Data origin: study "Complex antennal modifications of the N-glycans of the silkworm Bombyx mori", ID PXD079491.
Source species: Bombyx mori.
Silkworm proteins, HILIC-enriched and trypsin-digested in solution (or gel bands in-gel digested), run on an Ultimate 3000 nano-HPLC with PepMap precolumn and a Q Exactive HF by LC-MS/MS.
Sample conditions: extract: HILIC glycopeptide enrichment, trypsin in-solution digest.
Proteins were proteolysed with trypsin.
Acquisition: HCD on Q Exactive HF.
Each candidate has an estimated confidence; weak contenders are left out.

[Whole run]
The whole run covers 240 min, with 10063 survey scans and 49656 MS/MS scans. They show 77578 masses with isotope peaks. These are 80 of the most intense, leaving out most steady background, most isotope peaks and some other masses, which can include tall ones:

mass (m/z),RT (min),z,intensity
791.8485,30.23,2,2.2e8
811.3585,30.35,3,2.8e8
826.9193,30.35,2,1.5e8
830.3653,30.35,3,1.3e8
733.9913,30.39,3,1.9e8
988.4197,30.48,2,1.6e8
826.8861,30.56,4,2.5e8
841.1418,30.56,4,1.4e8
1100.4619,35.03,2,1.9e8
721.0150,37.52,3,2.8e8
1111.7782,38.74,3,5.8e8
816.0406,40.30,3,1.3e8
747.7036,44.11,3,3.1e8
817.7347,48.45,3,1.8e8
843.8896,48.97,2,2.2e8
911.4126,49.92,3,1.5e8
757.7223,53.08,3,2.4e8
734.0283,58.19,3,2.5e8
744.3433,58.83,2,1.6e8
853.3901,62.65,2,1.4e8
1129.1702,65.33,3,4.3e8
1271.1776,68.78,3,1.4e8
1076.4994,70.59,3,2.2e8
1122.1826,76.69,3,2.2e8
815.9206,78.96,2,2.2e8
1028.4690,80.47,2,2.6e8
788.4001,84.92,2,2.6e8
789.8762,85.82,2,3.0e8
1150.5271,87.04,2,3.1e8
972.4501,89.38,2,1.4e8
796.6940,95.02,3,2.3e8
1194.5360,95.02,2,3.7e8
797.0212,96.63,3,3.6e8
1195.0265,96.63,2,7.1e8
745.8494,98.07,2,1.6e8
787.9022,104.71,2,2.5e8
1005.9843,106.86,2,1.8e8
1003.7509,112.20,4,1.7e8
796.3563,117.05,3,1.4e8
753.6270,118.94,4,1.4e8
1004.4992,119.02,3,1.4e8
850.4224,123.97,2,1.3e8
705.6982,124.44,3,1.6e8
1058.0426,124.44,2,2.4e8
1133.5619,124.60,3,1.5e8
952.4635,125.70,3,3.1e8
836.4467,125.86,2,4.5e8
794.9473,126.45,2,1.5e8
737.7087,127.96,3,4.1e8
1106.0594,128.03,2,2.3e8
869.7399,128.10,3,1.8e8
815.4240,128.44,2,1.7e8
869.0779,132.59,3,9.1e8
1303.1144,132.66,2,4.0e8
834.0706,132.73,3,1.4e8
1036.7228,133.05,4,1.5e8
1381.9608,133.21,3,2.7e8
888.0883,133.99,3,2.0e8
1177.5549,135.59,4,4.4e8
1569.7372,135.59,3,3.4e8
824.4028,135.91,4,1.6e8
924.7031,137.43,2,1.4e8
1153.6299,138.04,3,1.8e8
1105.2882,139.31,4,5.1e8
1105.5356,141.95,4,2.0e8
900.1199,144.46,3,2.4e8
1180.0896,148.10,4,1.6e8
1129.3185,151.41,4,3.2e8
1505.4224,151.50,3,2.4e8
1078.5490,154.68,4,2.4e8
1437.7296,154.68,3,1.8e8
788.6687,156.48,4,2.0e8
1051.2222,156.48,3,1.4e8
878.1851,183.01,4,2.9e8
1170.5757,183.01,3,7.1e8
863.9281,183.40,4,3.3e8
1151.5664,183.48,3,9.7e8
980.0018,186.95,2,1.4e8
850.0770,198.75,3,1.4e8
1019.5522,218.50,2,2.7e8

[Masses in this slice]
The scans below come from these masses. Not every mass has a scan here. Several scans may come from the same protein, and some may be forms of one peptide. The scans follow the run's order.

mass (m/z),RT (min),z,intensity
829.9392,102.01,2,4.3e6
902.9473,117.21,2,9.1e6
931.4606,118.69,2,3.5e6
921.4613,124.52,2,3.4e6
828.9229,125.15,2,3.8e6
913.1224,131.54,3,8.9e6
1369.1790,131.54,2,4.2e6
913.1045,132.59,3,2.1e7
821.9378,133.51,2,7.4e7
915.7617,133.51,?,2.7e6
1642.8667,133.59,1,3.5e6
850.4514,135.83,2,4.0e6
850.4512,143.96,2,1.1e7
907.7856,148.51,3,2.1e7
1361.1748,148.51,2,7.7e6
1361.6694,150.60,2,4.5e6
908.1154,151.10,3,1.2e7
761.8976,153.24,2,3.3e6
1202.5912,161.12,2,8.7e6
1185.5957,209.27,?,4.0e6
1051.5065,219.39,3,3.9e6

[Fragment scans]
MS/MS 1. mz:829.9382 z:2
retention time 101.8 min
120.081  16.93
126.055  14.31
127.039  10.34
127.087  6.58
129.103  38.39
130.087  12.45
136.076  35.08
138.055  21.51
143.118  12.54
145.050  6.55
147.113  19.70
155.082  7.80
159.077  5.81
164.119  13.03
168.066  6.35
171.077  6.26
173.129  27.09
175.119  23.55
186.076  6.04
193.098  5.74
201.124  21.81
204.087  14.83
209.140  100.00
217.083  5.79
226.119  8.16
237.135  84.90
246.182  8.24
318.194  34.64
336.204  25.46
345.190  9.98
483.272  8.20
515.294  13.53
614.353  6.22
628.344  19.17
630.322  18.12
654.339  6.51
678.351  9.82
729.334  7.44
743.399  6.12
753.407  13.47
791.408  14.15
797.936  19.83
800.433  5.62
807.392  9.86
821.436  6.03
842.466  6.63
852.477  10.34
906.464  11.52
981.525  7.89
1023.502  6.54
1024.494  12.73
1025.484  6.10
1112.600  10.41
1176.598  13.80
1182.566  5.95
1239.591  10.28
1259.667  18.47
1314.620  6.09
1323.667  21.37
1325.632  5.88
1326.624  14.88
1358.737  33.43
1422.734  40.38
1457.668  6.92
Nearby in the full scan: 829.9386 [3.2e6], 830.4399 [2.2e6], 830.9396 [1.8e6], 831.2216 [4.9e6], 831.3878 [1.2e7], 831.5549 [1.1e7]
Top hit: HVVFGNVVEGM(+15.99)EVVK 0.99
Source protein: Peptidyl-prolyl cis-trans isomerase (Q5CCL3)
Assigned peaks:
120.081  16.93 = imm F
126.055  14.31 = n/a
127.039  10.34 = n/a
127.087  6.58 = n/a
129.103  38.39 = y1-H2O+
130.087  12.45 = y1-NH3+
136.076  35.08 = n/a
138.055  21.51 = n/a
143.118  12.54 = n/a
145.050  6.55 = n/a
147.113  19.70 = y1+
155.082  7.80 = n/a
159.077  5.81 = n/a
164.119  13.03 = n/a
168.066  6.35 = n/a
171.077  6.26 = n/a
173.129  27.09 = n/a
175.119  23.55 = n/a
186.076  6.04 = n/a
193.098  5.74 = n/a
201.124  21.81 = n/a
204.087  14.83 = n/a
209.140  100.00 = a2+
217.083  5.79 = n/a
226.119  8.16 = n/a
237.135  84.90 = b2+
246.182  8.24 = y2+
318.194  34.64 = b3-H2O+
336.204  25.46 = b3+
345.190  9.98 = n/a
483.272  8.20 = b4+
515.294  13.53 = n/a
614.353  6.22 = y6-CH4SO+
628.344  19.17 = n/a
630.322  18.12 = n/a
654.339  6.51 = b6+
678.351  9.82 = y6+
729.334  7.44 = n/a
743.399  6.12 = y7-CH4SO+
753.407  13.47 = b7+
791.408  14.15 = n/a
797.936  19.83 = prec-CH4SO++
800.433  5.62 = n/a
807.392  9.86 = y7+
821.436  6.03 = n/a
842.466  6.63 = y8-CH4SO+
852.477  10.34 = b8+
906.464  11.52 = y8+
981.525  7.89 = b9+
1023.502  6.54 = n/a
1024.494  12.73 = n/a
1025.484  6.10 = n/a
1112.600  10.41 = y11-CH4SO+
1176.598  13.80 = y11+
1182.566  5.95 = n/a
1239.591  10.28 = n/a
1259.667  18.47 = y12-CH4SO+
1314.620  6.09 = b12+
1323.667  21.37 = y12+
1325.632  5.88 = n/a
1326.624  14.88 = n/a
1358.737  33.43 = y13-CH4SO+
1422.734  40.38 = y13+
1457.668  6.92 = n/a

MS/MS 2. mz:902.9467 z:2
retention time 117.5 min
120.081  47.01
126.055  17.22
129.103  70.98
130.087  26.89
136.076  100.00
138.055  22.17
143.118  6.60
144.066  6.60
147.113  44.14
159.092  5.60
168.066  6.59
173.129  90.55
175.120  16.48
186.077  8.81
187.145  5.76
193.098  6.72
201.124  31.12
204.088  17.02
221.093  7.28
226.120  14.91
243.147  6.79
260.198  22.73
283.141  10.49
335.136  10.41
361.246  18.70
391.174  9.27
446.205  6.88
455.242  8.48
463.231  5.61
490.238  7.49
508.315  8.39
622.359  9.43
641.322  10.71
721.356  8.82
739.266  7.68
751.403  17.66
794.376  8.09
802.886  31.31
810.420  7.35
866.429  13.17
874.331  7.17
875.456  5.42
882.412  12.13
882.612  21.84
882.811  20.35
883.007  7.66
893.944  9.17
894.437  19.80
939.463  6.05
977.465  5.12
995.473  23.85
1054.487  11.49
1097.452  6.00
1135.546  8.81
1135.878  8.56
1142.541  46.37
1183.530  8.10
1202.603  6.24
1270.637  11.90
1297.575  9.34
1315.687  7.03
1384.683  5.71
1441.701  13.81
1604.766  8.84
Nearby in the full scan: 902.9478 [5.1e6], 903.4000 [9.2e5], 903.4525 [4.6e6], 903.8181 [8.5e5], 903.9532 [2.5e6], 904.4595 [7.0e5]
Top hit: SIYGNKFEDENFTLK 0.99
Source protein: Peptidyl-prolyl cis-trans isomerase (Q5CCL3)
Assigned peaks:
120.081  47.01 = imm F
126.055  17.22 = n/a
129.103  70.98 = y1-H2O+
130.087  26.89 = y1-NH3+
136.076  100.00 = imm Y
138.055  22.17 = n/a
143.118  6.60 = n/a
144.066  6.60 = n/a
147.113  44.14 = y1+
159.092  5.60 = n/a
168.066  6.59 = n/a
173.129  90.55 = a2+
175.120  16.48 = n/a
186.077  8.81 = n/a
187.145  5.76 = n/a
193.098  6.72 = int YG-CO
201.124  31.12 = b2+
204.088  17.02 = n/a
221.093  7.28 = int YG
226.120  14.91 = n/a
243.147  6.79 = int NK
260.198  22.73 = y2+
283.141  10.49 = n/a
335.136  10.41 = int YGN
361.246  18.70 = y3+
391.174  9.27 = n/a
446.205  6.88 = n/a
455.242  8.48 = n/a
463.231  5.61 = int YGNK
490.238  7.49 = n/a
508.315  8.39 = y4+
622.359  9.43 = y5+
641.322  10.71 = n/a
721.356  8.82 = y12++
739.266  7.68 = n/a
751.403  17.66 = y6+
794.376  8.09 = y13-NH3++
802.886  31.31 = y13++
810.420  7.35 = b7+
866.429  13.17 = y7+
874.331  7.17 = n/a
875.456  5.42 = n/a
882.412  12.13 = n/a
882.612  21.84 = n/a
882.811  20.35 = n/a
883.007  7.66 = n/a
893.944  9.17 = prec-H2O++
894.437  19.80 = prec-NH3++
939.463  6.05 = b8+
977.465  5.12 = y8-H2O+
995.473  23.85 = y8+
1054.487  11.49 = b9+
1097.452  6.00 = n/a
1135.546  8.81 = n/a
1135.878  8.56 = n/a
1142.541  46.37 = y9+
1183.530  8.10 = b10+
1202.603  6.24 = n/a
1270.637  11.90 = y10+
1297.575  9.34 = b11+
1315.687  7.03 = n/a
1384.683  5.71 = y11+
1441.701  13.81 = y12+
1604.766  8.84 = y13+

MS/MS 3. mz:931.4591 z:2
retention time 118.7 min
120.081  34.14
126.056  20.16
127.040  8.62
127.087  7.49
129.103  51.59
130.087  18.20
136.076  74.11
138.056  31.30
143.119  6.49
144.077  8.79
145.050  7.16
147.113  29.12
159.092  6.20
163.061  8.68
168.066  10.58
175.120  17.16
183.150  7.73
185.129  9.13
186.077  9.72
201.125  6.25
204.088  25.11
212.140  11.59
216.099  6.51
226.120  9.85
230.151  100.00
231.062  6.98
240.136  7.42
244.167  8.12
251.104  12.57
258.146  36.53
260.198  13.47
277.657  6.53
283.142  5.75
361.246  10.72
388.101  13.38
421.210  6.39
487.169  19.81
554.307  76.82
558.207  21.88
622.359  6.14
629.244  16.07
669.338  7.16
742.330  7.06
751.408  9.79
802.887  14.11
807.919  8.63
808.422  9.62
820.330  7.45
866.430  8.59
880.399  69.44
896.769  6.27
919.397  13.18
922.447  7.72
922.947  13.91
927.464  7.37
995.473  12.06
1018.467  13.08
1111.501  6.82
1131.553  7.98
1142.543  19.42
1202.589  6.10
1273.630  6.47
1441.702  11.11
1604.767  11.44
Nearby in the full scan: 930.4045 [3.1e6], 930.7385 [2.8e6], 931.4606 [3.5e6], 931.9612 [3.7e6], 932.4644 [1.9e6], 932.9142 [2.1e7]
Relative to scan 2, the neutral mass is about 57.02 Da heavier. Recurring here: scan 2's y5+, y6+, y7+, y8+, y9+, y12+, y13+ and y13++. Moved by the same mass: that scan's b2+ to 258.146, b9+ to 1111.501.
Top hit: (+57.02)-SIYGNKFEDENFTLK 0.75
Source protein: Peptidyl-prolyl cis-trans isomerase (Q5CCL3), if the peptide is right
Assigned peaks:
120.081  34.14 = imm F
126.056  20.16 = n/a
127.040  8.62 = n/a
127.087  7.49 = n/a
129.103  51.59 = y1-H2O+
130.087  18.20 = y1-NH3+
136.076  74.11 = imm Y
138.056  31.30 = n/a
143.119  6.49 = n/a
144.077  8.79 = n/a
145.050  7.16 = n/a
147.113  29.12 = y1+
159.092  6.20 = n/a
163.061  8.68 = n/a
168.066  10.58 = n/a
175.120  17.16 = n/a
183.150  7.73 = n/a
185.129  9.13 = n/a
186.077  9.72 = n/a
201.125  6.25 = n/a
204.088  25.11 = n/a
212.140  11.59 = n/a
216.099  6.51 = n/a
226.120  9.85 = n/a
230.151  100.00 = a2+
231.062  6.98 = n/a
240.136  7.42 = b2-H2O+
244.167  8.12 = n/a
251.104  12.57 = n/a
258.146  36.53 = b2+
260.198  13.47 = y2+
277.657  6.53 = n/a
283.142  5.75 = n/a
361.246  10.72 = y3+
388.101  13.38 = n/a
421.210  6.39 = b3+
487.169  19.81 = n/a
554.307  76.82 = n/a
558.207  21.88 = n/a
622.359  6.14 = y5+
629.244  16.07 = n/a
669.338  7.16 = n/a
742.330  7.06 = b12-H2O++
751.408  9.79 = y6+
802.887  14.11 = y13++
807.919  8.63 = n/a
808.422  9.62 = n/a
820.330  7.45 = n/a
866.430  8.59 = y7+
880.399  69.44 = n/a
896.769  6.27 = n/a
919.397  13.18 = n/a
922.447  7.72 = prec-H2O++
922.947  13.91 = prec-NH3++
927.464  7.37 = n/a
995.473  12.06 = y8+
1018.467  13.08 = n/a
1111.501  6.82 = b9+
1131.553  7.98 = n/a
1142.543  19.42 = y9+
1202.589  6.10 = n/a
1273.630  6.47 = n/a
1441.702  11.11 = y12+
1604.767  11.44 = y13+

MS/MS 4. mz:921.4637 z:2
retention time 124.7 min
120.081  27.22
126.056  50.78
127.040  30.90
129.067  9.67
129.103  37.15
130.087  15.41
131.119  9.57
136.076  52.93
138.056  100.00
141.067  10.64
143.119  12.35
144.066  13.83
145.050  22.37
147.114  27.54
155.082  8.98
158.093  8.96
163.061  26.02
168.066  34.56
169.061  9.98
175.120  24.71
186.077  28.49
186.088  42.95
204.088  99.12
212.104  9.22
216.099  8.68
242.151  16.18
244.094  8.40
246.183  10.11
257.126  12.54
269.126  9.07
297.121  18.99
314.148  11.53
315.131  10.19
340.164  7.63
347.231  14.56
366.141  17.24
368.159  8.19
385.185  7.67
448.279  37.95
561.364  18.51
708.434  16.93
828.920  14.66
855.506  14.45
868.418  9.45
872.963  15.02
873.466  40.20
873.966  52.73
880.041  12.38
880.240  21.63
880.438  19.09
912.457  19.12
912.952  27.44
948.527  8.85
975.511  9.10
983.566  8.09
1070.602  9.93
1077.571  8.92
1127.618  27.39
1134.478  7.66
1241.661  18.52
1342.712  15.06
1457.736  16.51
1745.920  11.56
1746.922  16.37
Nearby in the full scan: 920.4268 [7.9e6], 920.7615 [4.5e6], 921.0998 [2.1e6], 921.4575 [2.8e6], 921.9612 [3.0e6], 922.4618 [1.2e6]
Top hit: ANAGADTNGSQFFITTVK 0.99
Source protein: Peptidyl-prolyl cis-trans isomerase (Q5CCL3)
Assigned peaks:
120.081  27.22 = imm F
126.056  50.78 = n/a
127.040  30.90 = n/a
129.067  9.67 = n/a
129.103  37.15 = y1-H2O+
130.087  15.41 = y1-NH3+
131.119  9.57 = n/a
136.076  52.93 = n/a
138.056  100.00 = n/a
141.067  10.64 = n/a
143.119  12.35 = n/a
144.066  13.83 = n/a
145.050  22.37 = n/a
147.114  27.54 = y1+
155.082  8.98 = n/a
158.093  8.96 = a2+
163.061  26.02 = n/a
168.066  34.56 = n/a
169.061  9.98 = b2-NH3+
175.120  24.71 = n/a
186.077  28.49 = n/a
186.088  42.95 = b2+
204.088  99.12 = n/a
212.104  9.22 = n/a
216.099  8.68 = n/a
242.151  16.18 = n/a
244.094  8.40 = int GAD
246.183  10.11 = y2+
257.126  12.54 = b3+
269.126  9.07 = n/a
297.121  18.99 = b4-NH3+
314.148  11.53 = b4+
315.131  10.19 = int AGAD
340.164  7.63 = n/a
347.231  14.56 = y3+
366.141  17.24 = n/a
368.159  8.19 = b5-NH3+
385.185  7.67 = b5+
448.279  37.95 = y4+
561.364  18.51 = y5+
708.434  16.93 = y6+
828.920  14.66 = y16++
855.506  14.45 = y7+
868.418  9.45 = n/a
872.963  15.02 = n/a
873.466  40.20 = n/a
873.966  52.73 = n/a
880.041  12.38 = n/a
880.240  21.63 = n/a
880.438  19.09 = n/a
912.457  19.12 = prec-H2O++
912.952  27.44 = prec-NH3++
948.527  8.85 = n/a
975.511  9.10 = n/a
983.566  8.09 = y8+
1070.602  9.93 = y9+
1077.571  8.92 = n/a
1127.618  27.39 = y10+
1134.478  7.66 = b12+
1241.661  18.52 = y11+
1342.712  15.06 = y12+
1457.736  16.51 = y13+
1745.920  11.56 = n/a
1746.922  16.37 = n/a

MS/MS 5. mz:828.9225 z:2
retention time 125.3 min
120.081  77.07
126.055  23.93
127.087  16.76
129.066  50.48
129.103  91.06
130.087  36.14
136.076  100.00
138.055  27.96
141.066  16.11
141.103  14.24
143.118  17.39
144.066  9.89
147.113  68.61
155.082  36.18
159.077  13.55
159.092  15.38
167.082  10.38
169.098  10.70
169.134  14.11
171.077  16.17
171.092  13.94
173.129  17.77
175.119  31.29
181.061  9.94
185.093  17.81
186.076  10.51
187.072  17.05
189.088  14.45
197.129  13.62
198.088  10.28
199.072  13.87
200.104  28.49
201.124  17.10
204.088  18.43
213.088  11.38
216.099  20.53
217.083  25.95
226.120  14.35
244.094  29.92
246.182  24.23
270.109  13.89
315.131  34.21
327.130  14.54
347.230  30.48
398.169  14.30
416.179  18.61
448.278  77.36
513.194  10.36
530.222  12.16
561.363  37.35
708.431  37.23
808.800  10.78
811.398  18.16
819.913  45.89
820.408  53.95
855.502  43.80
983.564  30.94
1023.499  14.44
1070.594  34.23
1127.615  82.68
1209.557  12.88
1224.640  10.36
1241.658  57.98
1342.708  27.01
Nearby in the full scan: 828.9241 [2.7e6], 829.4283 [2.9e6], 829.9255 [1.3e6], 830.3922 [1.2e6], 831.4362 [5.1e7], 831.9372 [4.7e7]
Relative to scan 4, the neutral mass is about 185.08 Da lighter. Shared peaks include that scan's y5+, y6+, y7+, y8+, y9+, y10+, y11+ and y12+. Shifted by that mass: scan 4's b4+ to 129.066 (b2+ here), b5+ to 200.104 (b3+ here).
Top hit: AGADTNGSQFFITTVK 0.99
Source protein: Peptidyl-prolyl cis-trans isomerase (Q5CCL3)
Assigned peaks:
120.081  77.07 = imm F
126.055  23.93 = n/a
127.087  16.76 = n/a
129.066  50.48 = b2+
129.103  91.06 = y1-H2O+
130.087  36.14 = y1-NH3+
136.076  100.00 = n/a
138.055  27.96 = n/a
141.066  16.11 = n/a
141.103  14.24 = n/a
143.118  17.39 = n/a
144.066  9.89 = n/a
147.113  68.61 = y1+
155.082  36.18 = n/a
159.077  13.55 = int AD-CO
159.092  15.38 = n/a
167.082  10.38 = n/a
169.098  10.70 = n/a
169.134  14.11 = n/a
171.077  16.17 = n/a
171.092  13.94 = n/a
173.129  17.77 = int TV-CO
175.119  31.29 = n/a
181.061  9.94 = n/a
185.093  17.81 = n/a
186.076  10.51 = n/a
187.072  17.05 = int AD
189.088  14.45 = int DT-CO
197.129  13.62 = n/a
198.088  10.28 = int TN-H2O
199.072  13.87 = int DT-H2O
200.104  28.49 = b3+
201.124  17.10 = int TV
204.088  18.43 = n/a
213.088  11.38 = n/a
216.099  20.53 = int TN
217.083  25.95 = int DT
226.120  14.35 = n/a
244.094  29.92 = int GAD
246.182  24.23 = y2+
270.109  13.89 = n/a
315.131  34.21 = b4+
327.130  14.54 = n/a
347.230  30.48 = y3+
398.169  14.30 = b5-H2O+
416.179  18.61 = b5+
448.278  77.36 = y4+
513.194  10.36 = b6-NH3+
530.222  12.16 = b6+
561.363  37.35 = y5+
708.431  37.23 = y6+
808.800  10.78 = n/a
811.398  18.16 = n/a
819.913  45.89 = prec-H2O++
820.408  53.95 = prec-NH3++
855.502  43.80 = y7+
983.564  30.94 = y8+
1023.499  14.44 = n/a
1070.594  34.23 = y9+
1127.615  82.68 = y10+
1209.557  12.88 = b12+
1224.640  10.36 = y11-NH3+
1241.658  57.98 = y11+
1342.708  27.01 = y12+

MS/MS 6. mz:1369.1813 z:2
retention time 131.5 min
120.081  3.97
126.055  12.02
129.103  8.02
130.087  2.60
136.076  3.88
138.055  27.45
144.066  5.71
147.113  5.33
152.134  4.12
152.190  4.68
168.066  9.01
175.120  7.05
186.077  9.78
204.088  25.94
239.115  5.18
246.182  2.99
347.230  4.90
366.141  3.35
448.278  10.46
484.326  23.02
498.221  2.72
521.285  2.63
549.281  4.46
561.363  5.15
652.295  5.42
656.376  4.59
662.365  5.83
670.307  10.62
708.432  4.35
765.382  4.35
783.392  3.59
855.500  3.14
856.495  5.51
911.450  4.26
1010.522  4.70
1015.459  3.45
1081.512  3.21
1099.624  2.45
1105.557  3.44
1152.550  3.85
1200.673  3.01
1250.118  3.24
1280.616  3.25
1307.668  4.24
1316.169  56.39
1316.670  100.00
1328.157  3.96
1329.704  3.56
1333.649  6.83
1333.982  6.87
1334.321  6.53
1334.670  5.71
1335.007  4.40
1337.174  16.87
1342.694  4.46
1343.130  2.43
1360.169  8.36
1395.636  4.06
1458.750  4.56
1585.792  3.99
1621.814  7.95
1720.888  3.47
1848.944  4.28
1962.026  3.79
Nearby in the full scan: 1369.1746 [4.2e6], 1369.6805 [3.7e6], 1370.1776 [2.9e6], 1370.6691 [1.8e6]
Relative to scan 4, this peptide measures about 895.44 Da heavier. The peaks in common include scan 4's y1+, y2+, y3+, y4+, y5+, y6+, y7+ and y12+. Shifted by that mass: scan 4's b2+ to 1081.512 (b11+ here), b3+ to 1152.550 (b12+ here), b5+ to 1280.616 (b14+ here).
Top hit: HTGPGVLSM(+15.99)ANAGADTNGSQFFITTVK 0.99
Source protein: Peptidyl-prolyl cis-trans isomerase (Q5CCL3)
Assigned peaks:
120.081  3.97 = imm F
126.055  12.02 = n/a
129.103  8.02 = y1-H2O+
130.087  2.60 = y1-NH3+
136.076  3.88 = n/a
138.055  27.45 = n/a
144.066  5.71 = n/a
147.113  5.33 = y1+
152.134  4.12 = n/a
152.190  4.68 = n/a
168.066  9.01 = n/a
175.120  7.05 = n/a
186.077  9.78 = n/a
204.088  25.94 = n/a
239.115  5.18 = b2+
246.182  2.99 = y2+
347.230  4.90 = y3+
366.141  3.35 = n/a
448.278  10.46 = y4+
484.326  23.02 = n/a
498.221  2.72 = n/a
521.285  2.63 = a6+
549.281  4.46 = b6+
561.363  5.15 = y5+
652.295  5.42 = n/a
656.376  4.59 = n/a
662.365  5.83 = b7+
670.307  10.62 = n/a
708.432  4.35 = y6+
765.382  4.35 = n/a
783.392  3.59 = n/a
855.500  3.14 = y7+
856.495  5.51 = n/a
911.450  4.26 = n/a
1010.522  4.70 = n/a
1015.459  3.45 = b21++
1081.512  3.21 = b11+
1099.624  2.45 = n/a
1105.557  3.44 = n/a
1152.550  3.85 = b12+
1200.673  3.01 = n/a
1250.118  3.24 = y25++
1280.616  3.25 = b14+
1307.668  4.24 = n/a
1316.169  56.39 = n/a
1316.670  100.00 = n/a
1328.157  3.96 = n/a
1329.704  3.56 = n/a
1333.649  6.83 = n/a
1333.982  6.87 = n/a
1334.321  6.53 = n/a
1334.670  5.71 = n/a
1335.007  4.40 = n/a
1337.174  16.87 = prec-CH4SO++
1342.694  4.46 = y12+
1343.130  2.43 = n/a
1360.169  8.36 = prec-H2O++
1395.636  4.06 = b15+
1458.750  4.56 = n/a
1585.792  3.99 = y15+
1621.814  7.95 = n/a
1720.888  3.47 = n/a
1848.944  4.28 = n/a
1962.026  3.79 = n/a

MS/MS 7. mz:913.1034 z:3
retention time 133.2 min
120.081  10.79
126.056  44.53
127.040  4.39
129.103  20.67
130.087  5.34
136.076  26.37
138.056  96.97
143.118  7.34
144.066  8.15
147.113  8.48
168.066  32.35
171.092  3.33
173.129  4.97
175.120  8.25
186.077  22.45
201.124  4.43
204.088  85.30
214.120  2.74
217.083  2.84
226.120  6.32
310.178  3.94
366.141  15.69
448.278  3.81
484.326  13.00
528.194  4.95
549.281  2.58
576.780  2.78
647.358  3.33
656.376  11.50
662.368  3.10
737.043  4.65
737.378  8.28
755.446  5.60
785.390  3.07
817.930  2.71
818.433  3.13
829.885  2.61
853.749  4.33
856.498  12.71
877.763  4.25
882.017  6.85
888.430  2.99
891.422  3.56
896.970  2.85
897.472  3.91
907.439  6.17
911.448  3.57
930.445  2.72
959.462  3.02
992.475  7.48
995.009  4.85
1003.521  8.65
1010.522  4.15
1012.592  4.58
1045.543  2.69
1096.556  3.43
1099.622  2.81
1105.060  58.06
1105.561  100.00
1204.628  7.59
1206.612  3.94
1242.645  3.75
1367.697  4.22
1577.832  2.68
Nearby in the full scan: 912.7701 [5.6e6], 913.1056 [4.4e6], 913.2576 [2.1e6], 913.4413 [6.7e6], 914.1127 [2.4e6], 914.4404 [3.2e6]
The same neutral mass as scan 6, at another charge, but 2 min later. Shared peaks include scan 6's b6+, b7+, y1+ and y4+.
Top hit: HTGPGVLSM(+15.99)ANAGADTNGSQFFITTVK 0.60
Source protein: Peptidyl-prolyl cis-trans isomerase (Q5CCL3), if the peptide is right
Assigned peaks:
120.081  10.79 = imm F
126.056  44.53 = n/a
127.040  4.39 = n/a
129.103  20.67 = y1-H2O+
130.087  5.34 = y1-NH3+
136.076  26.37 = n/a
138.056  96.97 = n/a
143.118  7.34 = n/a
144.066  8.15 = n/a
147.113  8.48 = y1+
168.066  32.35 = n/a
171.092  3.33 = n/a
173.129  4.97 = n/a
175.120  8.25 = n/a
186.077  22.45 = n/a
201.124  4.43 = n/a
204.088  85.30 = n/a
214.120  2.74 = n/a
217.083  2.84 = n/a
226.120  6.32 = n/a
310.178  3.94 = n/a
366.141  15.69 = n/a
448.278  3.81 = y4+
484.326  13.00 = n/a
528.194  4.95 = n/a
549.281  2.58 = b6+
576.780  2.78 = b12++
647.358  3.33 = n/a
656.376  11.50 = n/a
662.368  3.10 = b7+
737.043  4.65 = n/a
737.378  8.28 = n/a
755.446  5.60 = n/a
785.390  3.07 = n/a
817.930  2.71 = n/a
818.433  3.13 = n/a
829.885  2.61 = n/a
853.749  4.33 = n/a
856.498  12.71 = n/a
877.763  4.25 = n/a
882.017  6.85 = n/a
888.430  2.99 = n/a
891.422  3.56 = n/a
896.970  2.85 = n/a
897.472  3.91 = n/a
907.439  6.17 = prec-NH3+++
911.448  3.57 = n/a
930.445  2.72 = n/a
959.462  3.02 = n/a
992.475  7.48 = n/a
995.009  4.85 = n/a
1003.521  8.65 = n/a
1010.522  4.15 = n/a
1012.592  4.58 = n/a
1045.543  2.69 = n/a
1096.556  3.43 = n/a
1099.622  2.81 = n/a
1105.060  58.06 = n/a
1105.561  100.00 = n/a
1204.628  7.59 = n/a
1206.612  3.94 = n/a
1242.645  3.75 = n/a
1367.697  4.22 = n/a
1577.832  2.68 = n/a

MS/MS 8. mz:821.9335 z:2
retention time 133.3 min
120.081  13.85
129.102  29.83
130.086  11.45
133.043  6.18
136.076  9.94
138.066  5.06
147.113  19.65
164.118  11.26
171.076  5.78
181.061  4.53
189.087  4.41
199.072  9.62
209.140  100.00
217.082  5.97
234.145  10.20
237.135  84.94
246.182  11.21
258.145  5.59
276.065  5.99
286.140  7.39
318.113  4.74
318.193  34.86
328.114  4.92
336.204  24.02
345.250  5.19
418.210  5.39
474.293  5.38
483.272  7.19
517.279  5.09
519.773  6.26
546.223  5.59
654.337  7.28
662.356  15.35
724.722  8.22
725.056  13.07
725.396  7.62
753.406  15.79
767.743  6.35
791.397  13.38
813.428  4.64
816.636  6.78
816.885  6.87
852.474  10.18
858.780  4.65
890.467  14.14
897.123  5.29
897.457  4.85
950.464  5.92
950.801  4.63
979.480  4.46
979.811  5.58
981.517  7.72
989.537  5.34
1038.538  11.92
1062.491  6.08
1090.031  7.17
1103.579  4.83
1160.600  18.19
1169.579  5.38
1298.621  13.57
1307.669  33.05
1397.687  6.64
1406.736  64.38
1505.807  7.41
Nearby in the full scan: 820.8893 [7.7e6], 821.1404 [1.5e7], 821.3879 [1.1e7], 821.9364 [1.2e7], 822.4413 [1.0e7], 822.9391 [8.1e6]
Compared with scan 1, this peptide measures about 16.01 Da lighter. Recurring here: scan 1's b3+, b4+, b6+, b7+, b8+, b9+, y1+ and y2+. Shifted by that mass: scan 1's b12+ to 1298.621, y6+ to 662.356, y7+ to 791.397, y8+ to 890.467, y11+ to 1160.600.
Top hit: HVVFGNVVEGMEVVK 0.99
Source protein: Peptidyl-prolyl cis-trans isomerase (Q5CCL3)
Assigned peaks:
120.081  13.85 = imm F
129.102  29.83 = y1-H2O+
130.086  11.45 = y1-NH3+
133.043  6.18 = n/a
136.076  9.94 = n/a
138.066  5.06 = n/a
147.113  19.65 = y1+
164.118  11.26 = n/a
171.076  5.78 = n/a
181.061  4.53 = n/a
189.087  4.41 = n/a
199.072  9.62 = n/a
209.140  100.00 = a2+
217.082  5.97 = n/a
234.145  10.20 = n/a
237.135  84.94 = b2+
246.182  11.21 = y2+
258.145  5.59 = n/a
276.065  5.99 = n/a
286.140  7.39 = int VEG
318.113  4.74 = int EGM
318.193  34.86 = b3-H2O+
328.114  4.92 = n/a
336.204  24.02 = b3+
345.250  5.19 = y3+
418.210  5.39 = int VFGN
474.293  5.38 = y4+
483.272  7.19 = b4+
517.279  5.09 = n/a
519.773  6.26 = b10++
546.223  5.59 = n/a
654.337  7.28 = b6+
662.356  15.35 = y6+
724.722  8.22 = n/a
725.056  13.07 = n/a
725.396  7.62 = n/a
753.406  15.79 = b7+
767.743  6.35 = n/a
791.397  13.38 = y7+
813.428  4.64 = prec-NH3++
816.636  6.78 = n/a
816.885  6.87 = n/a
852.474  10.18 = b8+
858.780  4.65 = n/a
890.467  14.14 = y8+
897.123  5.29 = n/a
897.457  4.85 = n/a
950.464  5.92 = n/a
950.801  4.63 = n/a
979.480  4.46 = n/a
979.811  5.58 = n/a
981.517  7.72 = b9+
989.537  5.34 = y9+
1038.538  11.92 = b10+
1062.491  6.08 = n/a
1090.031  7.17 = n/a
1103.579  4.83 = y10+
1160.600  18.19 = y11+
1169.579  5.38 = b11+
1298.621  13.57 = b12+
1307.669  33.05 = y12+
1397.687  6.64 = b13+
1406.736  64.38 = y13+
1505.807  7.41 = y14+

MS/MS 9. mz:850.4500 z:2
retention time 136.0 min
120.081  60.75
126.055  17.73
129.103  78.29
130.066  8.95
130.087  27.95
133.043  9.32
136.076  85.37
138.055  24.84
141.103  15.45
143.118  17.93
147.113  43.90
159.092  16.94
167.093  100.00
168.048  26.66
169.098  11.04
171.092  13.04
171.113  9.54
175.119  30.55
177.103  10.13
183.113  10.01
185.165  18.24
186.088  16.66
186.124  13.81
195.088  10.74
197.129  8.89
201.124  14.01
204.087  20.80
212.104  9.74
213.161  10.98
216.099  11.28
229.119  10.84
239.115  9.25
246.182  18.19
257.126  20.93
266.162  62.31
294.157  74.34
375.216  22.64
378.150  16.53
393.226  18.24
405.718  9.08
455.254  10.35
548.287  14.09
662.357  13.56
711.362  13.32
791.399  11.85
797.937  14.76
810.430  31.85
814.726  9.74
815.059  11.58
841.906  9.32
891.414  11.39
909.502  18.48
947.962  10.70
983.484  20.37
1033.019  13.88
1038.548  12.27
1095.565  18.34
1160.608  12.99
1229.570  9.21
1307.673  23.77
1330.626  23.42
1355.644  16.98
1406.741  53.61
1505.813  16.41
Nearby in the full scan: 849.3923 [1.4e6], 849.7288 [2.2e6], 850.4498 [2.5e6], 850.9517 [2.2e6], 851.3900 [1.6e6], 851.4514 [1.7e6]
Compared with scan 8, the neutral mass is about 57.03 Da heavier. Recurring here: scan 8's y1+, y2+, y6+, y7+, y11+, y12+, y13+ and y14+. Moved by the same mass: that scan's b6+ to 711.362, b7+ to 810.430, b8+ to 909.502, b9+ to 1038.548, b10+ to 1095.565.
Top hit: H(+57.02)VVFGNVVEGMEVVK 0.75; else (+57.02)-HVVFGNVVEGMEVVK 0.10
Source protein: Peptidyl-prolyl cis-trans isomerase (Q5CCL3)
Assigned peaks under the best match:
120.081  60.75 = imm F
126.055  17.73 = n/a
129.103  78.29 = y1-H2O+
130.066  8.95 = n/a
130.087  27.95 = y1-NH3+
133.043  9.32 = n/a
136.076  85.37 = n/a
138.055  24.84 = n/a
141.103  15.45 = n/a
143.118  17.93 = n/a
147.113  43.90 = y1+
159.092  16.94 = n/a
167.093  100.00 = a1+
168.048  26.66 = n/a
169.098  11.04 = n/a
171.092  13.04 = n/a
171.113  9.54 = n/a
175.119  30.55 = n/a
177.103  10.13 = n/a
183.113  10.01 = n/a
185.165  18.24 = n/a
186.088  16.66 = n/a
186.124  13.81 = n/a
195.088  10.74 = n/a
197.129  8.89 = n/a
201.124  14.01 = int VE-CO
204.087  20.80 = n/a
212.104  9.74 = n/a
213.161  10.98 = n/a
216.099  11.28 = n/a
229.119  10.84 = int VE
239.115  9.25 = n/a
246.182  18.19 = y2+
257.126  20.93 = n/a
266.162  62.31 = a2+
294.157  74.34 = b2+
375.216  22.64 = b3-H2O+
378.150  16.53 = n/a
393.226  18.24 = b3+
405.718  9.08 = b7++
455.254  10.35 = b8++
548.287  14.09 = b10++
662.357  13.56 = y6+
711.362  13.32 = b6+
791.399  11.85 = y7+
797.937  14.76 = n/a
810.430  31.85 = b7+
814.726  9.74 = n/a
815.059  11.58 = n/a
841.906  9.32 = n/a
891.414  11.39 = n/a
909.502  18.48 = b8+
947.962  10.70 = n/a
983.484  20.37 = n/a
1033.019  13.88 = n/a
1038.548  12.27 = b9+
1095.565  18.34 = b10+
1160.608  12.99 = y11+
1229.570  9.21 = n/a
1307.673  23.77 = y12+
1330.626  23.42 = n/a
1355.644  16.98 = b12+
1406.741  53.61 = y13+
1505.813  16.41 = y14+

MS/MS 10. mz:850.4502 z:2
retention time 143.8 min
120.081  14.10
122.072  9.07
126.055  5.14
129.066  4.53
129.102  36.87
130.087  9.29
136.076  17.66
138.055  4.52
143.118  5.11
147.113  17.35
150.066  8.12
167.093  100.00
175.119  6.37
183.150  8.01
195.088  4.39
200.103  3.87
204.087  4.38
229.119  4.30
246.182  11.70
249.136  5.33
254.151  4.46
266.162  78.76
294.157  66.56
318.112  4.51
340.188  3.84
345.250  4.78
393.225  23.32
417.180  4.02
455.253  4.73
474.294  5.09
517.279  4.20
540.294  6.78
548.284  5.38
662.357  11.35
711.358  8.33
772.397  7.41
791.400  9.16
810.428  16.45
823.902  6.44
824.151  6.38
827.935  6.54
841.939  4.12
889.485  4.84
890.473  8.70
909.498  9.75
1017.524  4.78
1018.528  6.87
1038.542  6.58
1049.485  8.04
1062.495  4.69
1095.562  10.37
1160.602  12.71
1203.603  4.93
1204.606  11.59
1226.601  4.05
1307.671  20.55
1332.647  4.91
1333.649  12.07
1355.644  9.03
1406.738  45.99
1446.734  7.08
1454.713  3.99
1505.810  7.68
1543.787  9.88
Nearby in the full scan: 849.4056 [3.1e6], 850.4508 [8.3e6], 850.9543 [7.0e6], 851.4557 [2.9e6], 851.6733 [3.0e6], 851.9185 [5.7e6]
Against scan 8, this peptide measures about 57.03 Da heavier. The peaks in common include scan 8's y4+, y6+, y7+, y8+, y11+, y12+, y13+ and y14+. Moved by the same mass: that scan's b4+ to 540.294, b6+ to 711.358, b7+ to 810.428, b8+ to 909.498, b9+ to 1038.542.
Top hit: H(+57.02)VVFGNVVEGMEVVK 0.75; else (+57.02)-HVVFGNVVEGMEVVK 0.15
Source protein: Peptidyl-prolyl cis-trans isomerase (Q5CCL3)
Assigned peaks under the best match:
120.081  14.10 = imm F
122.072  9.07 = n/a
126.055  5.14 = n/a
129.066  4.53 = n/a
129.102  36.87 = y1-H2O+
130.087  9.29 = y1-NH3+
136.076  17.66 = n/a
138.055  4.52 = n/a
143.118  5.11 = n/a
147.113  17.35 = y1+
150.066  8.12 = n/a
167.093  100.00 = a1+
175.119  6.37 = n/a
183.150  8.01 = n/a
195.088  4.39 = n/a
200.103  3.87 = n/a
204.087  4.38 = n/a
229.119  4.30 = int VE
246.182  11.70 = y2+
249.136  5.33 = n/a
254.151  4.46 = n/a
266.162  78.76 = a2+
294.157  66.56 = b2+
318.112  4.51 = int EGM
340.188  3.84 = n/a
345.250  4.78 = y3+
393.225  23.32 = b3+
417.180  4.02 = int VEGM
455.253  4.73 = b8++
474.294  5.09 = y4+
517.279  4.20 = n/a
540.294  6.78 = b4+
548.284  5.38 = b10++
662.357  11.35 = y6+
711.358  8.33 = b6+
772.397  7.41 = n/a
791.400  9.16 = y7+
810.428  16.45 = b7+
823.902  6.44 = n/a
824.151  6.38 = n/a
827.935  6.54 = n/a
841.939  4.12 = prec-NH3++
889.485  4.84 = n/a
890.473  8.70 = y8+
909.498  9.75 = b8+
1017.524  4.78 = n/a
1018.528  6.87 = n/a
1038.542  6.58 = b9+
1049.485  8.04 = n/a
1062.495  4.69 = n/a
1095.562  10.37 = b10+
1160.602  12.71 = y11+
1203.603  4.93 = n/a
1204.606  11.59 = n/a
1226.601  4.05 = b11+
1307.671  20.55 = y12+
1332.647  4.91 = n/a
1333.649  12.07 = n/a
1355.644  9.03 = b12+
1406.738  45.99 = y13+
1446.734  7.08 = n/a
1454.713  3.99 = b13+
1505.810  7.68 = y14+
1543.787  9.88 = n/a

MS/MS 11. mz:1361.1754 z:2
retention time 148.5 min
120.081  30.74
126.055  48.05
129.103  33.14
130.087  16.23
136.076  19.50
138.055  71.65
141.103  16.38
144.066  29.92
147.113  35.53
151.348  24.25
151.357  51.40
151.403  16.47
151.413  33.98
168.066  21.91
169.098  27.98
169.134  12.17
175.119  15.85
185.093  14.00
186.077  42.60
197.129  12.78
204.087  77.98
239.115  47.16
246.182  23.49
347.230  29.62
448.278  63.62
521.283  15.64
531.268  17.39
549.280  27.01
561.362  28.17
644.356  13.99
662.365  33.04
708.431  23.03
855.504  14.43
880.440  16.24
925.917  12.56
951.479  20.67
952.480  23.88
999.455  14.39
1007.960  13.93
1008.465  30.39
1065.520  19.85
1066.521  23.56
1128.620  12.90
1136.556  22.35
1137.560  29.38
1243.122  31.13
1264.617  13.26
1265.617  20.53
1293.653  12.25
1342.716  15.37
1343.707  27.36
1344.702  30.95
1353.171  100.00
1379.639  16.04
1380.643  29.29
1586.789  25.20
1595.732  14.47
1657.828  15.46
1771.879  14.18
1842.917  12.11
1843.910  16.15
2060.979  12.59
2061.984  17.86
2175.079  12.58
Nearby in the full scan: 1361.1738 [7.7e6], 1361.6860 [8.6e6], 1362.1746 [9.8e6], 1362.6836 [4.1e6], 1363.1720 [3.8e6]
Relative to scan 6, this peptide measures about 16.01 Da lighter. Shared peaks include that scan's y1+, y2+, y3+, y4+, y5+, y6+, y7+ and y12+. Shifted by that mass: scan 6's b11+ to 1065.520, b12+ to 1136.556, b14+ to 1264.617, b15+ to 1379.639.
Top hit: HTGPGVLSMANAGADTNGSQFFITTVK 0.99
Source protein: Peptidyl-prolyl cis-trans isomerase (Q5CCL3)
Assigned peaks:
120.081  30.74 = imm F
126.055  48.05 = n/a
129.103  33.14 = y1-H2O+
130.087  16.23 = y1-NH3+
136.076  19.50 = n/a
138.055  71.65 = n/a
141.103  16.38 = n/a
144.066  29.92 = n/a
147.113  35.53 = y1+
151.348  24.25 = n/a
151.357  51.40 = n/a
151.403  16.47 = n/a
151.413  33.98 = n/a
168.066  21.91 = n/a
169.098  27.98 = n/a
169.134  12.17 = n/a
175.119  15.85 = n/a
185.093  14.00 = n/a
186.077  42.60 = n/a
197.129  12.78 = n/a
204.087  77.98 = n/a
239.115  47.16 = b2+
246.182  23.49 = y2+
347.230  29.62 = y3+
448.278  63.62 = y4+
521.283  15.64 = a6+
531.268  17.39 = b6-H2O+
549.280  27.01 = b6+
561.362  28.17 = y5+
644.356  13.99 = b7-H2O+
662.365  33.04 = b7+
708.431  23.03 = y6+
855.504  14.43 = y7+
880.440  16.24 = b9+
925.917  12.56 = n/a
951.479  20.67 = b10+
952.480  23.88 = b10+ iso1
999.455  14.39 = n/a
1007.960  13.93 = n/a
1008.465  30.39 = n/a
1065.520  19.85 = b11+
1066.521  23.56 = b11+ iso1
1128.620  12.90 = n/a
1136.556  22.35 = b12+
1137.560  29.38 = b12+ iso1
1243.122  31.13 = n/a
1264.617  13.26 = b14+
1265.617  20.53 = b14+ iso1
1293.653  12.25 = n/a
1342.716  15.37 = y12+
1343.707  27.36 = n/a
1344.702  30.95 = n/a
1353.171  100.00 = n/a
1379.639  16.04 = b15+
1380.643  29.29 = n/a
1586.789  25.20 = n/a
1595.732  14.47 = n/a
1657.828  15.46 = n/a
1771.879  14.18 = n/a
1842.917  12.11 = n/a
1843.910  16.15 = n/a
2060.979  12.59 = n/a
2061.984  17.86 = n/a
2175.079  12.58 = n/a

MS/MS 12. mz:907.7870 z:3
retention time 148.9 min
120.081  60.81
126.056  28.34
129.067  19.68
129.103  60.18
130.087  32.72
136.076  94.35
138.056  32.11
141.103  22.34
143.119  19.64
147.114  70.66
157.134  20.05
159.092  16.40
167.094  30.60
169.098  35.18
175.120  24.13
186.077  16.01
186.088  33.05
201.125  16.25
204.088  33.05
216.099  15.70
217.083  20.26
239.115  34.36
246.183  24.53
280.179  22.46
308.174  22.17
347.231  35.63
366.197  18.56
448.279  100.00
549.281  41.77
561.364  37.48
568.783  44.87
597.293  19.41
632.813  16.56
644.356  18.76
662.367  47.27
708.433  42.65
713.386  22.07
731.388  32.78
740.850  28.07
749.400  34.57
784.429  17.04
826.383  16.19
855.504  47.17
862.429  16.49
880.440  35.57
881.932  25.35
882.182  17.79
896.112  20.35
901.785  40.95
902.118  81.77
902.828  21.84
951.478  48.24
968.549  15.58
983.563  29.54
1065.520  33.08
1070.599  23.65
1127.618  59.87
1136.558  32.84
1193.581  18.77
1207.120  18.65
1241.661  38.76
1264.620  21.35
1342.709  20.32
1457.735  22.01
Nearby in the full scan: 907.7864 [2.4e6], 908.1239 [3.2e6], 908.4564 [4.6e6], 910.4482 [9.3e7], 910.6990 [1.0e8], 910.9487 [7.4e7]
The same neutral mass as scan 11, in a different charge state and at about the same time. Shared peaks include scan 11's y1+, y2+, y3+, y4+, y5+, y6+, y7+ and y12+.
Top hit: HTGPGVLSMANAGADTNGSQFFITTVK 0.99
Source protein: Peptidyl-prolyl cis-trans isomerase (Q5CCL3)
Assigned peaks:
120.081  60.81 = imm F
126.056  28.34 = n/a
129.067  19.68 = int AG
129.103  60.18 = y1-H2O+
130.087  32.72 = y1-NH3+
136.076  94.35 = n/a
138.056  32.11 = n/a
141.103  22.34 = n/a
143.119  19.64 = n/a
147.114  70.66 = y1+
157.134  20.05 = n/a
159.092  16.40 = n/a
167.094  30.60 = n/a
169.098  35.18 = n/a
175.120  24.13 = n/a
186.077  16.01 = n/a
186.088  33.05 = int AN
201.125  16.25 = int LS
204.088  33.05 = n/a
216.099  15.70 = int TN
217.083  20.26 = int DT
239.115  34.36 = b2+
246.183  24.53 = y2+
280.179  22.46 = n/a
308.174  22.17 = n/a
347.231  35.63 = y3+
366.197  18.56 = b8-H2O++
448.279  100.00 = y4+
549.281  41.77 = b6+
561.364  37.48 = y5+
568.783  44.87 = b12++
597.293  19.41 = b13++
632.813  16.56 = b14++
644.356  18.76 = b7-H2O+
662.367  47.27 = b7+
708.433  42.65 = y6+
713.386  22.07 = n/a
731.388  32.78 = b8-H2O+
740.850  28.07 = b16++
749.400  34.57 = b8+
784.429  17.04 = n/a
826.383  16.19 = b18++
855.504  47.17 = y7+
862.429  16.49 = b9-H2O+
880.440  35.57 = b9+
881.932  25.35 = n/a
882.182  17.79 = n/a
896.112  20.35 = n/a
901.785  40.95 = prec-H2O+++
902.118  81.77 = prec-NH3+++
902.828  21.84 = n/a
951.478  48.24 = b10+
968.549  15.58 = n/a
983.563  29.54 = y8+
1065.520  33.08 = b11+
1070.599  23.65 = y9+
1127.618  59.87 = y10+
1136.558  32.84 = b12+
1193.581  18.77 = b13+
1207.120  18.65 = n/a
1241.661  38.76 = y11+
1264.620  21.35 = b14+
1342.709  20.32 = y12+
1457.735  22.01 = y13+

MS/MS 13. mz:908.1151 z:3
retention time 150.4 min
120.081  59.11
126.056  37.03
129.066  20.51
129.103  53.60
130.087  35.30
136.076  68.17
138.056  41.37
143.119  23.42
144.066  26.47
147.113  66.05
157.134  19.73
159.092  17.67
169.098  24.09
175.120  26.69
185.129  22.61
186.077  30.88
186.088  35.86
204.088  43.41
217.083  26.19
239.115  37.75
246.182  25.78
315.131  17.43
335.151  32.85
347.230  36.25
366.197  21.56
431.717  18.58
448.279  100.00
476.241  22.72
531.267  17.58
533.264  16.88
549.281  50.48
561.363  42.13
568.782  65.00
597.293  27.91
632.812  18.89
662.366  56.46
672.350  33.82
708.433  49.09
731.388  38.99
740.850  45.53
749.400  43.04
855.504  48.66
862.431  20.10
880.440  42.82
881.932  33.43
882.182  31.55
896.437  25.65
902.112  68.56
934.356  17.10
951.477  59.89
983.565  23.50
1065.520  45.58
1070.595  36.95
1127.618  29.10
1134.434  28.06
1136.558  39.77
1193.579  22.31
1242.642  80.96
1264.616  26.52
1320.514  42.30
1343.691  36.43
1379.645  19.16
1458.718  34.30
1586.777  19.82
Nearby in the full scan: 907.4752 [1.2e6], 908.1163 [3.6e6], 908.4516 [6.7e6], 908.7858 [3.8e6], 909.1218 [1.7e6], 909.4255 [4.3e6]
Against scan 12, this peptide measures about 0.98 Da heavier. Recurring here: scan 12's y3+, y4+, y5+, y6+, y7+, y8+, y9+ and y10+. Moved by the same mass: that scan's y11+ to 1242.642, y12+ to 1343.691, y13+ to 1458.718.
Top hit: HTGPGVLSMANAGADTN(+0.98)GSQFFITTVK 0.99
Source protein: Peptidyl-prolyl cis-trans isomerase (Q5CCL3)
Assigned peaks:
120.081  59.11 = imm F
126.056  37.03 = n/a
129.066  20.51 = int AG
129.103  53.60 = y1-H2O+
130.087  35.30 = y1-NH3+
136.076  68.17 = n/a
138.056  41.37 = n/a
143.119  23.42 = n/a
144.066  26.47 = n/a
147.113  66.05 = y1+
157.134  19.73 = n/a
159.092  17.67 = n/a
169.098  24.09 = n/a
175.120  26.69 = n/a
185.129  22.61 = n/a
186.077  30.88 = n/a
186.088  35.86 = int AN
204.088  43.41 = n/a
217.083  26.19 = int DT
239.115  37.75 = b2+
246.182  25.78 = y2+
315.131  17.43 = int AGAD
335.151  32.85 = n/a
347.230  36.25 = y3+
366.197  21.56 = b8-H2O++
431.717  18.58 = b9-H2O++
448.279  100.00 = y4+
476.241  22.72 = b10++
531.267  17.58 = b6-H2O+
533.264  16.88 = b11++
549.281  50.48 = b6+
561.363  42.13 = y5+
568.782  65.00 = b12++
597.293  27.91 = b13++
632.812  18.89 = b14++
662.366  56.46 = b7+
672.350  33.82 = y12++
708.433  49.09 = y6+
731.388  38.99 = b8-H2O+
740.850  45.53 = b16++
749.400  43.04 = b8+
855.504  48.66 = y7+
862.431  20.10 = b9-H2O+
880.440  42.82 = b9+
881.932  33.43 = n/a
882.182  31.55 = n/a
896.437  25.65 = n/a
902.112  68.56 = prec-H2O+++
934.356  17.10 = n/a
951.477  59.89 = b10+
983.565  23.50 = y8+
1065.520  45.58 = b11+
1070.595  36.95 = y9+
1127.618  29.10 = y10+
1134.434  28.06 = n/a
1136.558  39.77 = b12+
1193.579  22.31 = b13+
1242.642  80.96 = y11+
1264.616  26.52 = b14+
1320.514  42.30 = n/a
1343.691  36.43 = y12+
1379.645  19.16 = b15+
1458.718  34.30 = y13+
1586.777  19.82 = y15+

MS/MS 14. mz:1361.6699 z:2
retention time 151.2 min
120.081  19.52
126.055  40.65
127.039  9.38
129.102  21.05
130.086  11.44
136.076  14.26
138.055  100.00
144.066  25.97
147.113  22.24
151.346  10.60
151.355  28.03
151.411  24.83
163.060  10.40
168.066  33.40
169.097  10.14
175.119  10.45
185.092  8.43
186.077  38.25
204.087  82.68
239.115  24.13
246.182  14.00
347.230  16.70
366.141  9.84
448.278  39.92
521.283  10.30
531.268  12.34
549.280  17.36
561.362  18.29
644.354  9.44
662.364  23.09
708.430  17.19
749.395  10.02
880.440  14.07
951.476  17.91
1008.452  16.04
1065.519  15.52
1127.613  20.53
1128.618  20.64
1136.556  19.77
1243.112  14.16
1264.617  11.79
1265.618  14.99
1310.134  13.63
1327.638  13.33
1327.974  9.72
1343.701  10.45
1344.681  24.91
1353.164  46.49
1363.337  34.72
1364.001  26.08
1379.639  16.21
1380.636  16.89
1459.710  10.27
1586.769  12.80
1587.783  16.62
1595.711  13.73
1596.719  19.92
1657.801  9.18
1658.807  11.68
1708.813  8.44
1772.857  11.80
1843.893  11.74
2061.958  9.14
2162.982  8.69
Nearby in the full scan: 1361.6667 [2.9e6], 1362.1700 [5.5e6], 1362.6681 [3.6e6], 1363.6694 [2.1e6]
Same neutral mass as scan 13, in a different charge state. Recurring here: that scan's y1+, y2+, y3+, y4+, y5+, y6+, y10+ and y15+.
Top hit: HTGPGVLSMANAGADTN(+0.98)GSQFFITTVK 0.98
Source protein: Peptidyl-prolyl cis-trans isomerase (Q5CCL3)
Assigned peaks:
120.081  19.52 = imm F
126.055  40.65 = n/a
127.039  9.38 = n/a
129.102  21.05 = y1-H2O+
130.086  11.44 = y1-NH3+
136.076  14.26 = n/a
138.055  100.00 = n/a
144.066  25.97 = n/a
147.113  22.24 = y1+
151.346  10.60 = n/a
151.355  28.03 = n/a
151.411  24.83 = n/a
163.060  10.40 = n/a
168.066  33.40 = n/a
169.097  10.14 = n/a
175.119  10.45 = n/a
185.092  8.43 = n/a
186.077  38.25 = n/a
204.087  82.68 = n/a
239.115  24.13 = b2+
246.182  14.00 = y2+
347.230  16.70 = y3+
366.141  9.84 = n/a
448.278  39.92 = y4+
521.283  10.30 = a6+
531.268  12.34 = b6-H2O+
549.280  17.36 = b6+
561.362  18.29 = y5+
644.354  9.44 = b7-H2O+
662.364  23.09 = b7+
708.430  17.19 = y6+
749.395  10.02 = b8+
880.440  14.07 = b9+
951.476  17.91 = b10+
1008.452  16.04 = n/a
1065.519  15.52 = b11+
1127.613  20.53 = y10+
1128.618  20.64 = y10+ iso1
1136.556  19.77 = b12+
1243.112  14.16 = n/a
1264.617  11.79 = b14+
1265.618  14.99 = b14+ iso1
1310.134  13.63 = n/a
1327.638  13.33 = n/a
1327.974  9.72 = n/a
1343.701  10.45 = n/a
1344.681  24.91 = n/a
1353.164  46.49 = n/a
1363.337  34.72 = n/a
1364.001  26.08 = n/a
1379.639  16.21 = b15+
1380.636  16.89 = b15+ iso1
1459.710  10.27 = n/a
1586.769  12.80 = y15+
1587.783  16.62 = y15+ iso1
1595.711  13.73 = b17+
1596.719  19.92 = b17+ iso1
1657.801  9.18 = y16+
1658.807  11.68 = y16+ iso1
1708.813  8.44 = n/a
1772.857  11.80 = n/a
1843.893  11.74 = n/a
2061.958  9.14 = n/a
2162.982  8.69 = n/a

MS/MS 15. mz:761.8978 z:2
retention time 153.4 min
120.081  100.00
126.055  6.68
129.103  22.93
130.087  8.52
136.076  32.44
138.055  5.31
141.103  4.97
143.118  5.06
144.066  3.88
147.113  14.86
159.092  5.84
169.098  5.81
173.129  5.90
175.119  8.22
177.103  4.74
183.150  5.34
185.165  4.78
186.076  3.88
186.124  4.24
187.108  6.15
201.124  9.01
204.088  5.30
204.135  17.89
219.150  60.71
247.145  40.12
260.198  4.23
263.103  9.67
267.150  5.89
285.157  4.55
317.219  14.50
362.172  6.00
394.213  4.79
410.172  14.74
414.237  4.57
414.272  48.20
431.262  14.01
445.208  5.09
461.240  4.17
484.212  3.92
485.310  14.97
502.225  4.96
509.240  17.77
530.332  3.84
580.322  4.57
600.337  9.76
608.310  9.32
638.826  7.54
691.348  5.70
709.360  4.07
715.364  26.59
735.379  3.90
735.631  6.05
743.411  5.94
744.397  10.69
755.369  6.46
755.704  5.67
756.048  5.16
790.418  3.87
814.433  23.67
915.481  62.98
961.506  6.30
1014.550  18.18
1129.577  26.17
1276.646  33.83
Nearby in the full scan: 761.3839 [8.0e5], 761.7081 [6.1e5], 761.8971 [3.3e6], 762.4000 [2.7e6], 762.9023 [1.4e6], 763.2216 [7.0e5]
Top hit: VFFDVTVDDAPLGK 0.99
Source protein: Peptidyl-prolyl cis-trans isomerase (Q5CCL3)
Assigned peaks:
120.081  100.00 = imm F
126.055  6.68 = n/a
129.103  22.93 = y1-H2O+
130.087  8.52 = y1-NH3+
136.076  32.44 = n/a
138.055  5.31 = n/a
141.103  4.97 = int AP-CO
143.118  5.06 = n/a
144.066  3.88 = n/a
147.113  14.86 = y1+
159.092  5.84 = n/a
169.098  5.81 = int AP
173.129  5.90 = int VT-CO
175.119  8.22 = n/a
177.103  4.74 = n/a
183.150  5.34 = n/a
185.165  4.78 = n/a
186.076  3.88 = n/a
186.124  4.24 = y2-H2O+
187.108  6.15 = y2-NH3+
201.124  9.01 = int VT
204.088  5.30 = n/a
204.135  17.89 = y2+
219.150  60.71 = a2+
247.145  40.12 = b2+
260.198  4.23 = n/a
263.103  9.67 = int FD
267.150  5.89 = n/a
285.157  4.55 = n/a
317.219  14.50 = y3+
362.172  6.00 = int FDV
394.213  4.79 = b3+
410.172  14.74 = int FFD
414.237  4.57 = n/a
414.272  48.20 = y4+
431.262  14.01 = n/a
445.208  5.09 = n/a
461.240  4.17 = n/a
484.212  3.92 = n/a
485.310  14.97 = y5+
502.225  4.96 = n/a
509.240  17.77 = b4+
530.332  3.84 = n/a
580.322  4.57 = n/a
600.337  9.76 = y6+
608.310  9.32 = b5+
638.826  7.54 = y12++
691.348  5.70 = b6-H2O+
709.360  4.07 = b6+
715.364  26.59 = y7+
735.379  3.90 = n/a
735.631  6.05 = n/a
743.411  5.94 = n/a
744.397  10.69 = n/a
755.369  6.46 = n/a
755.704  5.67 = n/a
756.048  5.16 = n/a
790.418  3.87 = b7-H2O+
814.433  23.67 = y8+
915.481  62.98 = y9+
961.506  6.30 = n/a
1014.550  18.18 = y10+
1129.577  26.17 = y11+
1276.646  33.83 = y12+

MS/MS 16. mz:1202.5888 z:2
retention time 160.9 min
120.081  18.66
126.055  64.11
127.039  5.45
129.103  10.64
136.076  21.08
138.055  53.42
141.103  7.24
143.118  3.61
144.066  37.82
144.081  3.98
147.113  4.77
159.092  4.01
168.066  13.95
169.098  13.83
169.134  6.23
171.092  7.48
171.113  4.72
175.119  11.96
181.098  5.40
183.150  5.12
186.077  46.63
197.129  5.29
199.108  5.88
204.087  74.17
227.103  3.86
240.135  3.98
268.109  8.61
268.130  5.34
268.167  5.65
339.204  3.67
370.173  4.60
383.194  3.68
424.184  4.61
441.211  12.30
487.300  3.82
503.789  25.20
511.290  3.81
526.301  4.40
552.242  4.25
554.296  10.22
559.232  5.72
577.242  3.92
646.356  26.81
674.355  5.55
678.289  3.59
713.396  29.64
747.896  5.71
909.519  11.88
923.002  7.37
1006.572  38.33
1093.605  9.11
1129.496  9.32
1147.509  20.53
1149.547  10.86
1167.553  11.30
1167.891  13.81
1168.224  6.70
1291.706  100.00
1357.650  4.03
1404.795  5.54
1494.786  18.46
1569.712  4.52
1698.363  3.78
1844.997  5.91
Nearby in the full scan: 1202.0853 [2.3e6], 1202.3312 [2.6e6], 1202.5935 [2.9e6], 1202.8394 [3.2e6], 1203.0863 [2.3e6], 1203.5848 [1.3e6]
Top hit: none found

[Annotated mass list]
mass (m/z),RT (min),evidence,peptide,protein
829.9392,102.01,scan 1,HVVFGNVVEGM(+15.99)EVVK,Peptidyl-prolyl cis-trans isomerase (Q5CCL3)
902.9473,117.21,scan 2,SIYGNKFEDENFTLK,Peptidyl-prolyl cis-trans isomerase (Q5CCL3)
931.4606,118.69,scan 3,(+57.02)-SIYGNKFEDENFTLK (uncertain),"Peptidyl-prolyl cis-trans isomerase (Q5CCL3), if the peptide is right"
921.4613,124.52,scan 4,ANAGADTNGSQFFITTVK,Peptidyl-prolyl cis-trans isomerase (Q5CCL3)
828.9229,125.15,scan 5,AGADTNGSQFFITTVK,Peptidyl-prolyl cis-trans isomerase (Q5CCL3)
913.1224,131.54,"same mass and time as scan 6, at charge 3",HTGPGVLSM(+15.99)ANAGADTNGSQFFITTVK,Peptidyl-prolyl cis-trans isomerase (Q5CCL3)
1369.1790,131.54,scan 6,HTGPGVLSM(+15.99)ANAGADTNGSQFFITTVK,Peptidyl-prolyl cis-trans isomerase (Q5CCL3)
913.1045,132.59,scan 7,HTGPGVLSM(+15.99)ANAGADTNGSQFFITTVK (uncertain),"Peptidyl-prolyl cis-trans isomerase (Q5CCL3), if the peptide is right"
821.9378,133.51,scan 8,HVVFGNVVEGMEVVK,Peptidyl-prolyl cis-trans isomerase (Q5CCL3)
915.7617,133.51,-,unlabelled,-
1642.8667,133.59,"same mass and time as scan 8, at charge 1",HVVFGNVVEGMEVVK,Peptidyl-prolyl cis-trans isomerase (Q5CCL3)
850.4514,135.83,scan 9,H(+57.02)VVFGNVVEGMEVVK (site uncertain),Peptidyl-prolyl cis-trans isomerase (Q5CCL3)
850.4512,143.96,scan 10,H(+57.02)VVFGNVVEGMEVVK (site uncertain),Peptidyl-prolyl cis-trans isomerase (Q5CCL3)
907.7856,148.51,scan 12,HTGPGVLSMANAGADTNGSQFFITTVK,Peptidyl-prolyl cis-trans isomerase (Q5CCL3)
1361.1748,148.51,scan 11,HTGPGVLSMANAGADTNGSQFFITTVK,Peptidyl-prolyl cis-trans isomerase (Q5CCL3)
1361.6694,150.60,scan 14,HTGPGVLSMANAGADTN(+0.98)GSQFFITTVK,Peptidyl-prolyl cis-trans isomerase (Q5CCL3)
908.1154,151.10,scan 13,HTGPGVLSMANAGADTN(+0.98)GSQFFITTVK,Peptidyl-prolyl cis-trans isomerase (Q5CCL3)
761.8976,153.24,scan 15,VFFDVTVDDAPLGK,Peptidyl-prolyl cis-trans isomerase (Q5CCL3)
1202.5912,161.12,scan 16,unlabelled,-
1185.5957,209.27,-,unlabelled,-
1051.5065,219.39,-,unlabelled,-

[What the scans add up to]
- Scans 1, 2, 4, 5, 6, 8, 9, 10, 11, 12, 13, 14 and 15: 6 peptides of Peptidyl-prolyl cis-trans isomerase (Q5CCL3). These scans cover residues 6-19, 77-118 and 126-140 of its 165 residues. Scans 3 and 7 may belong here too.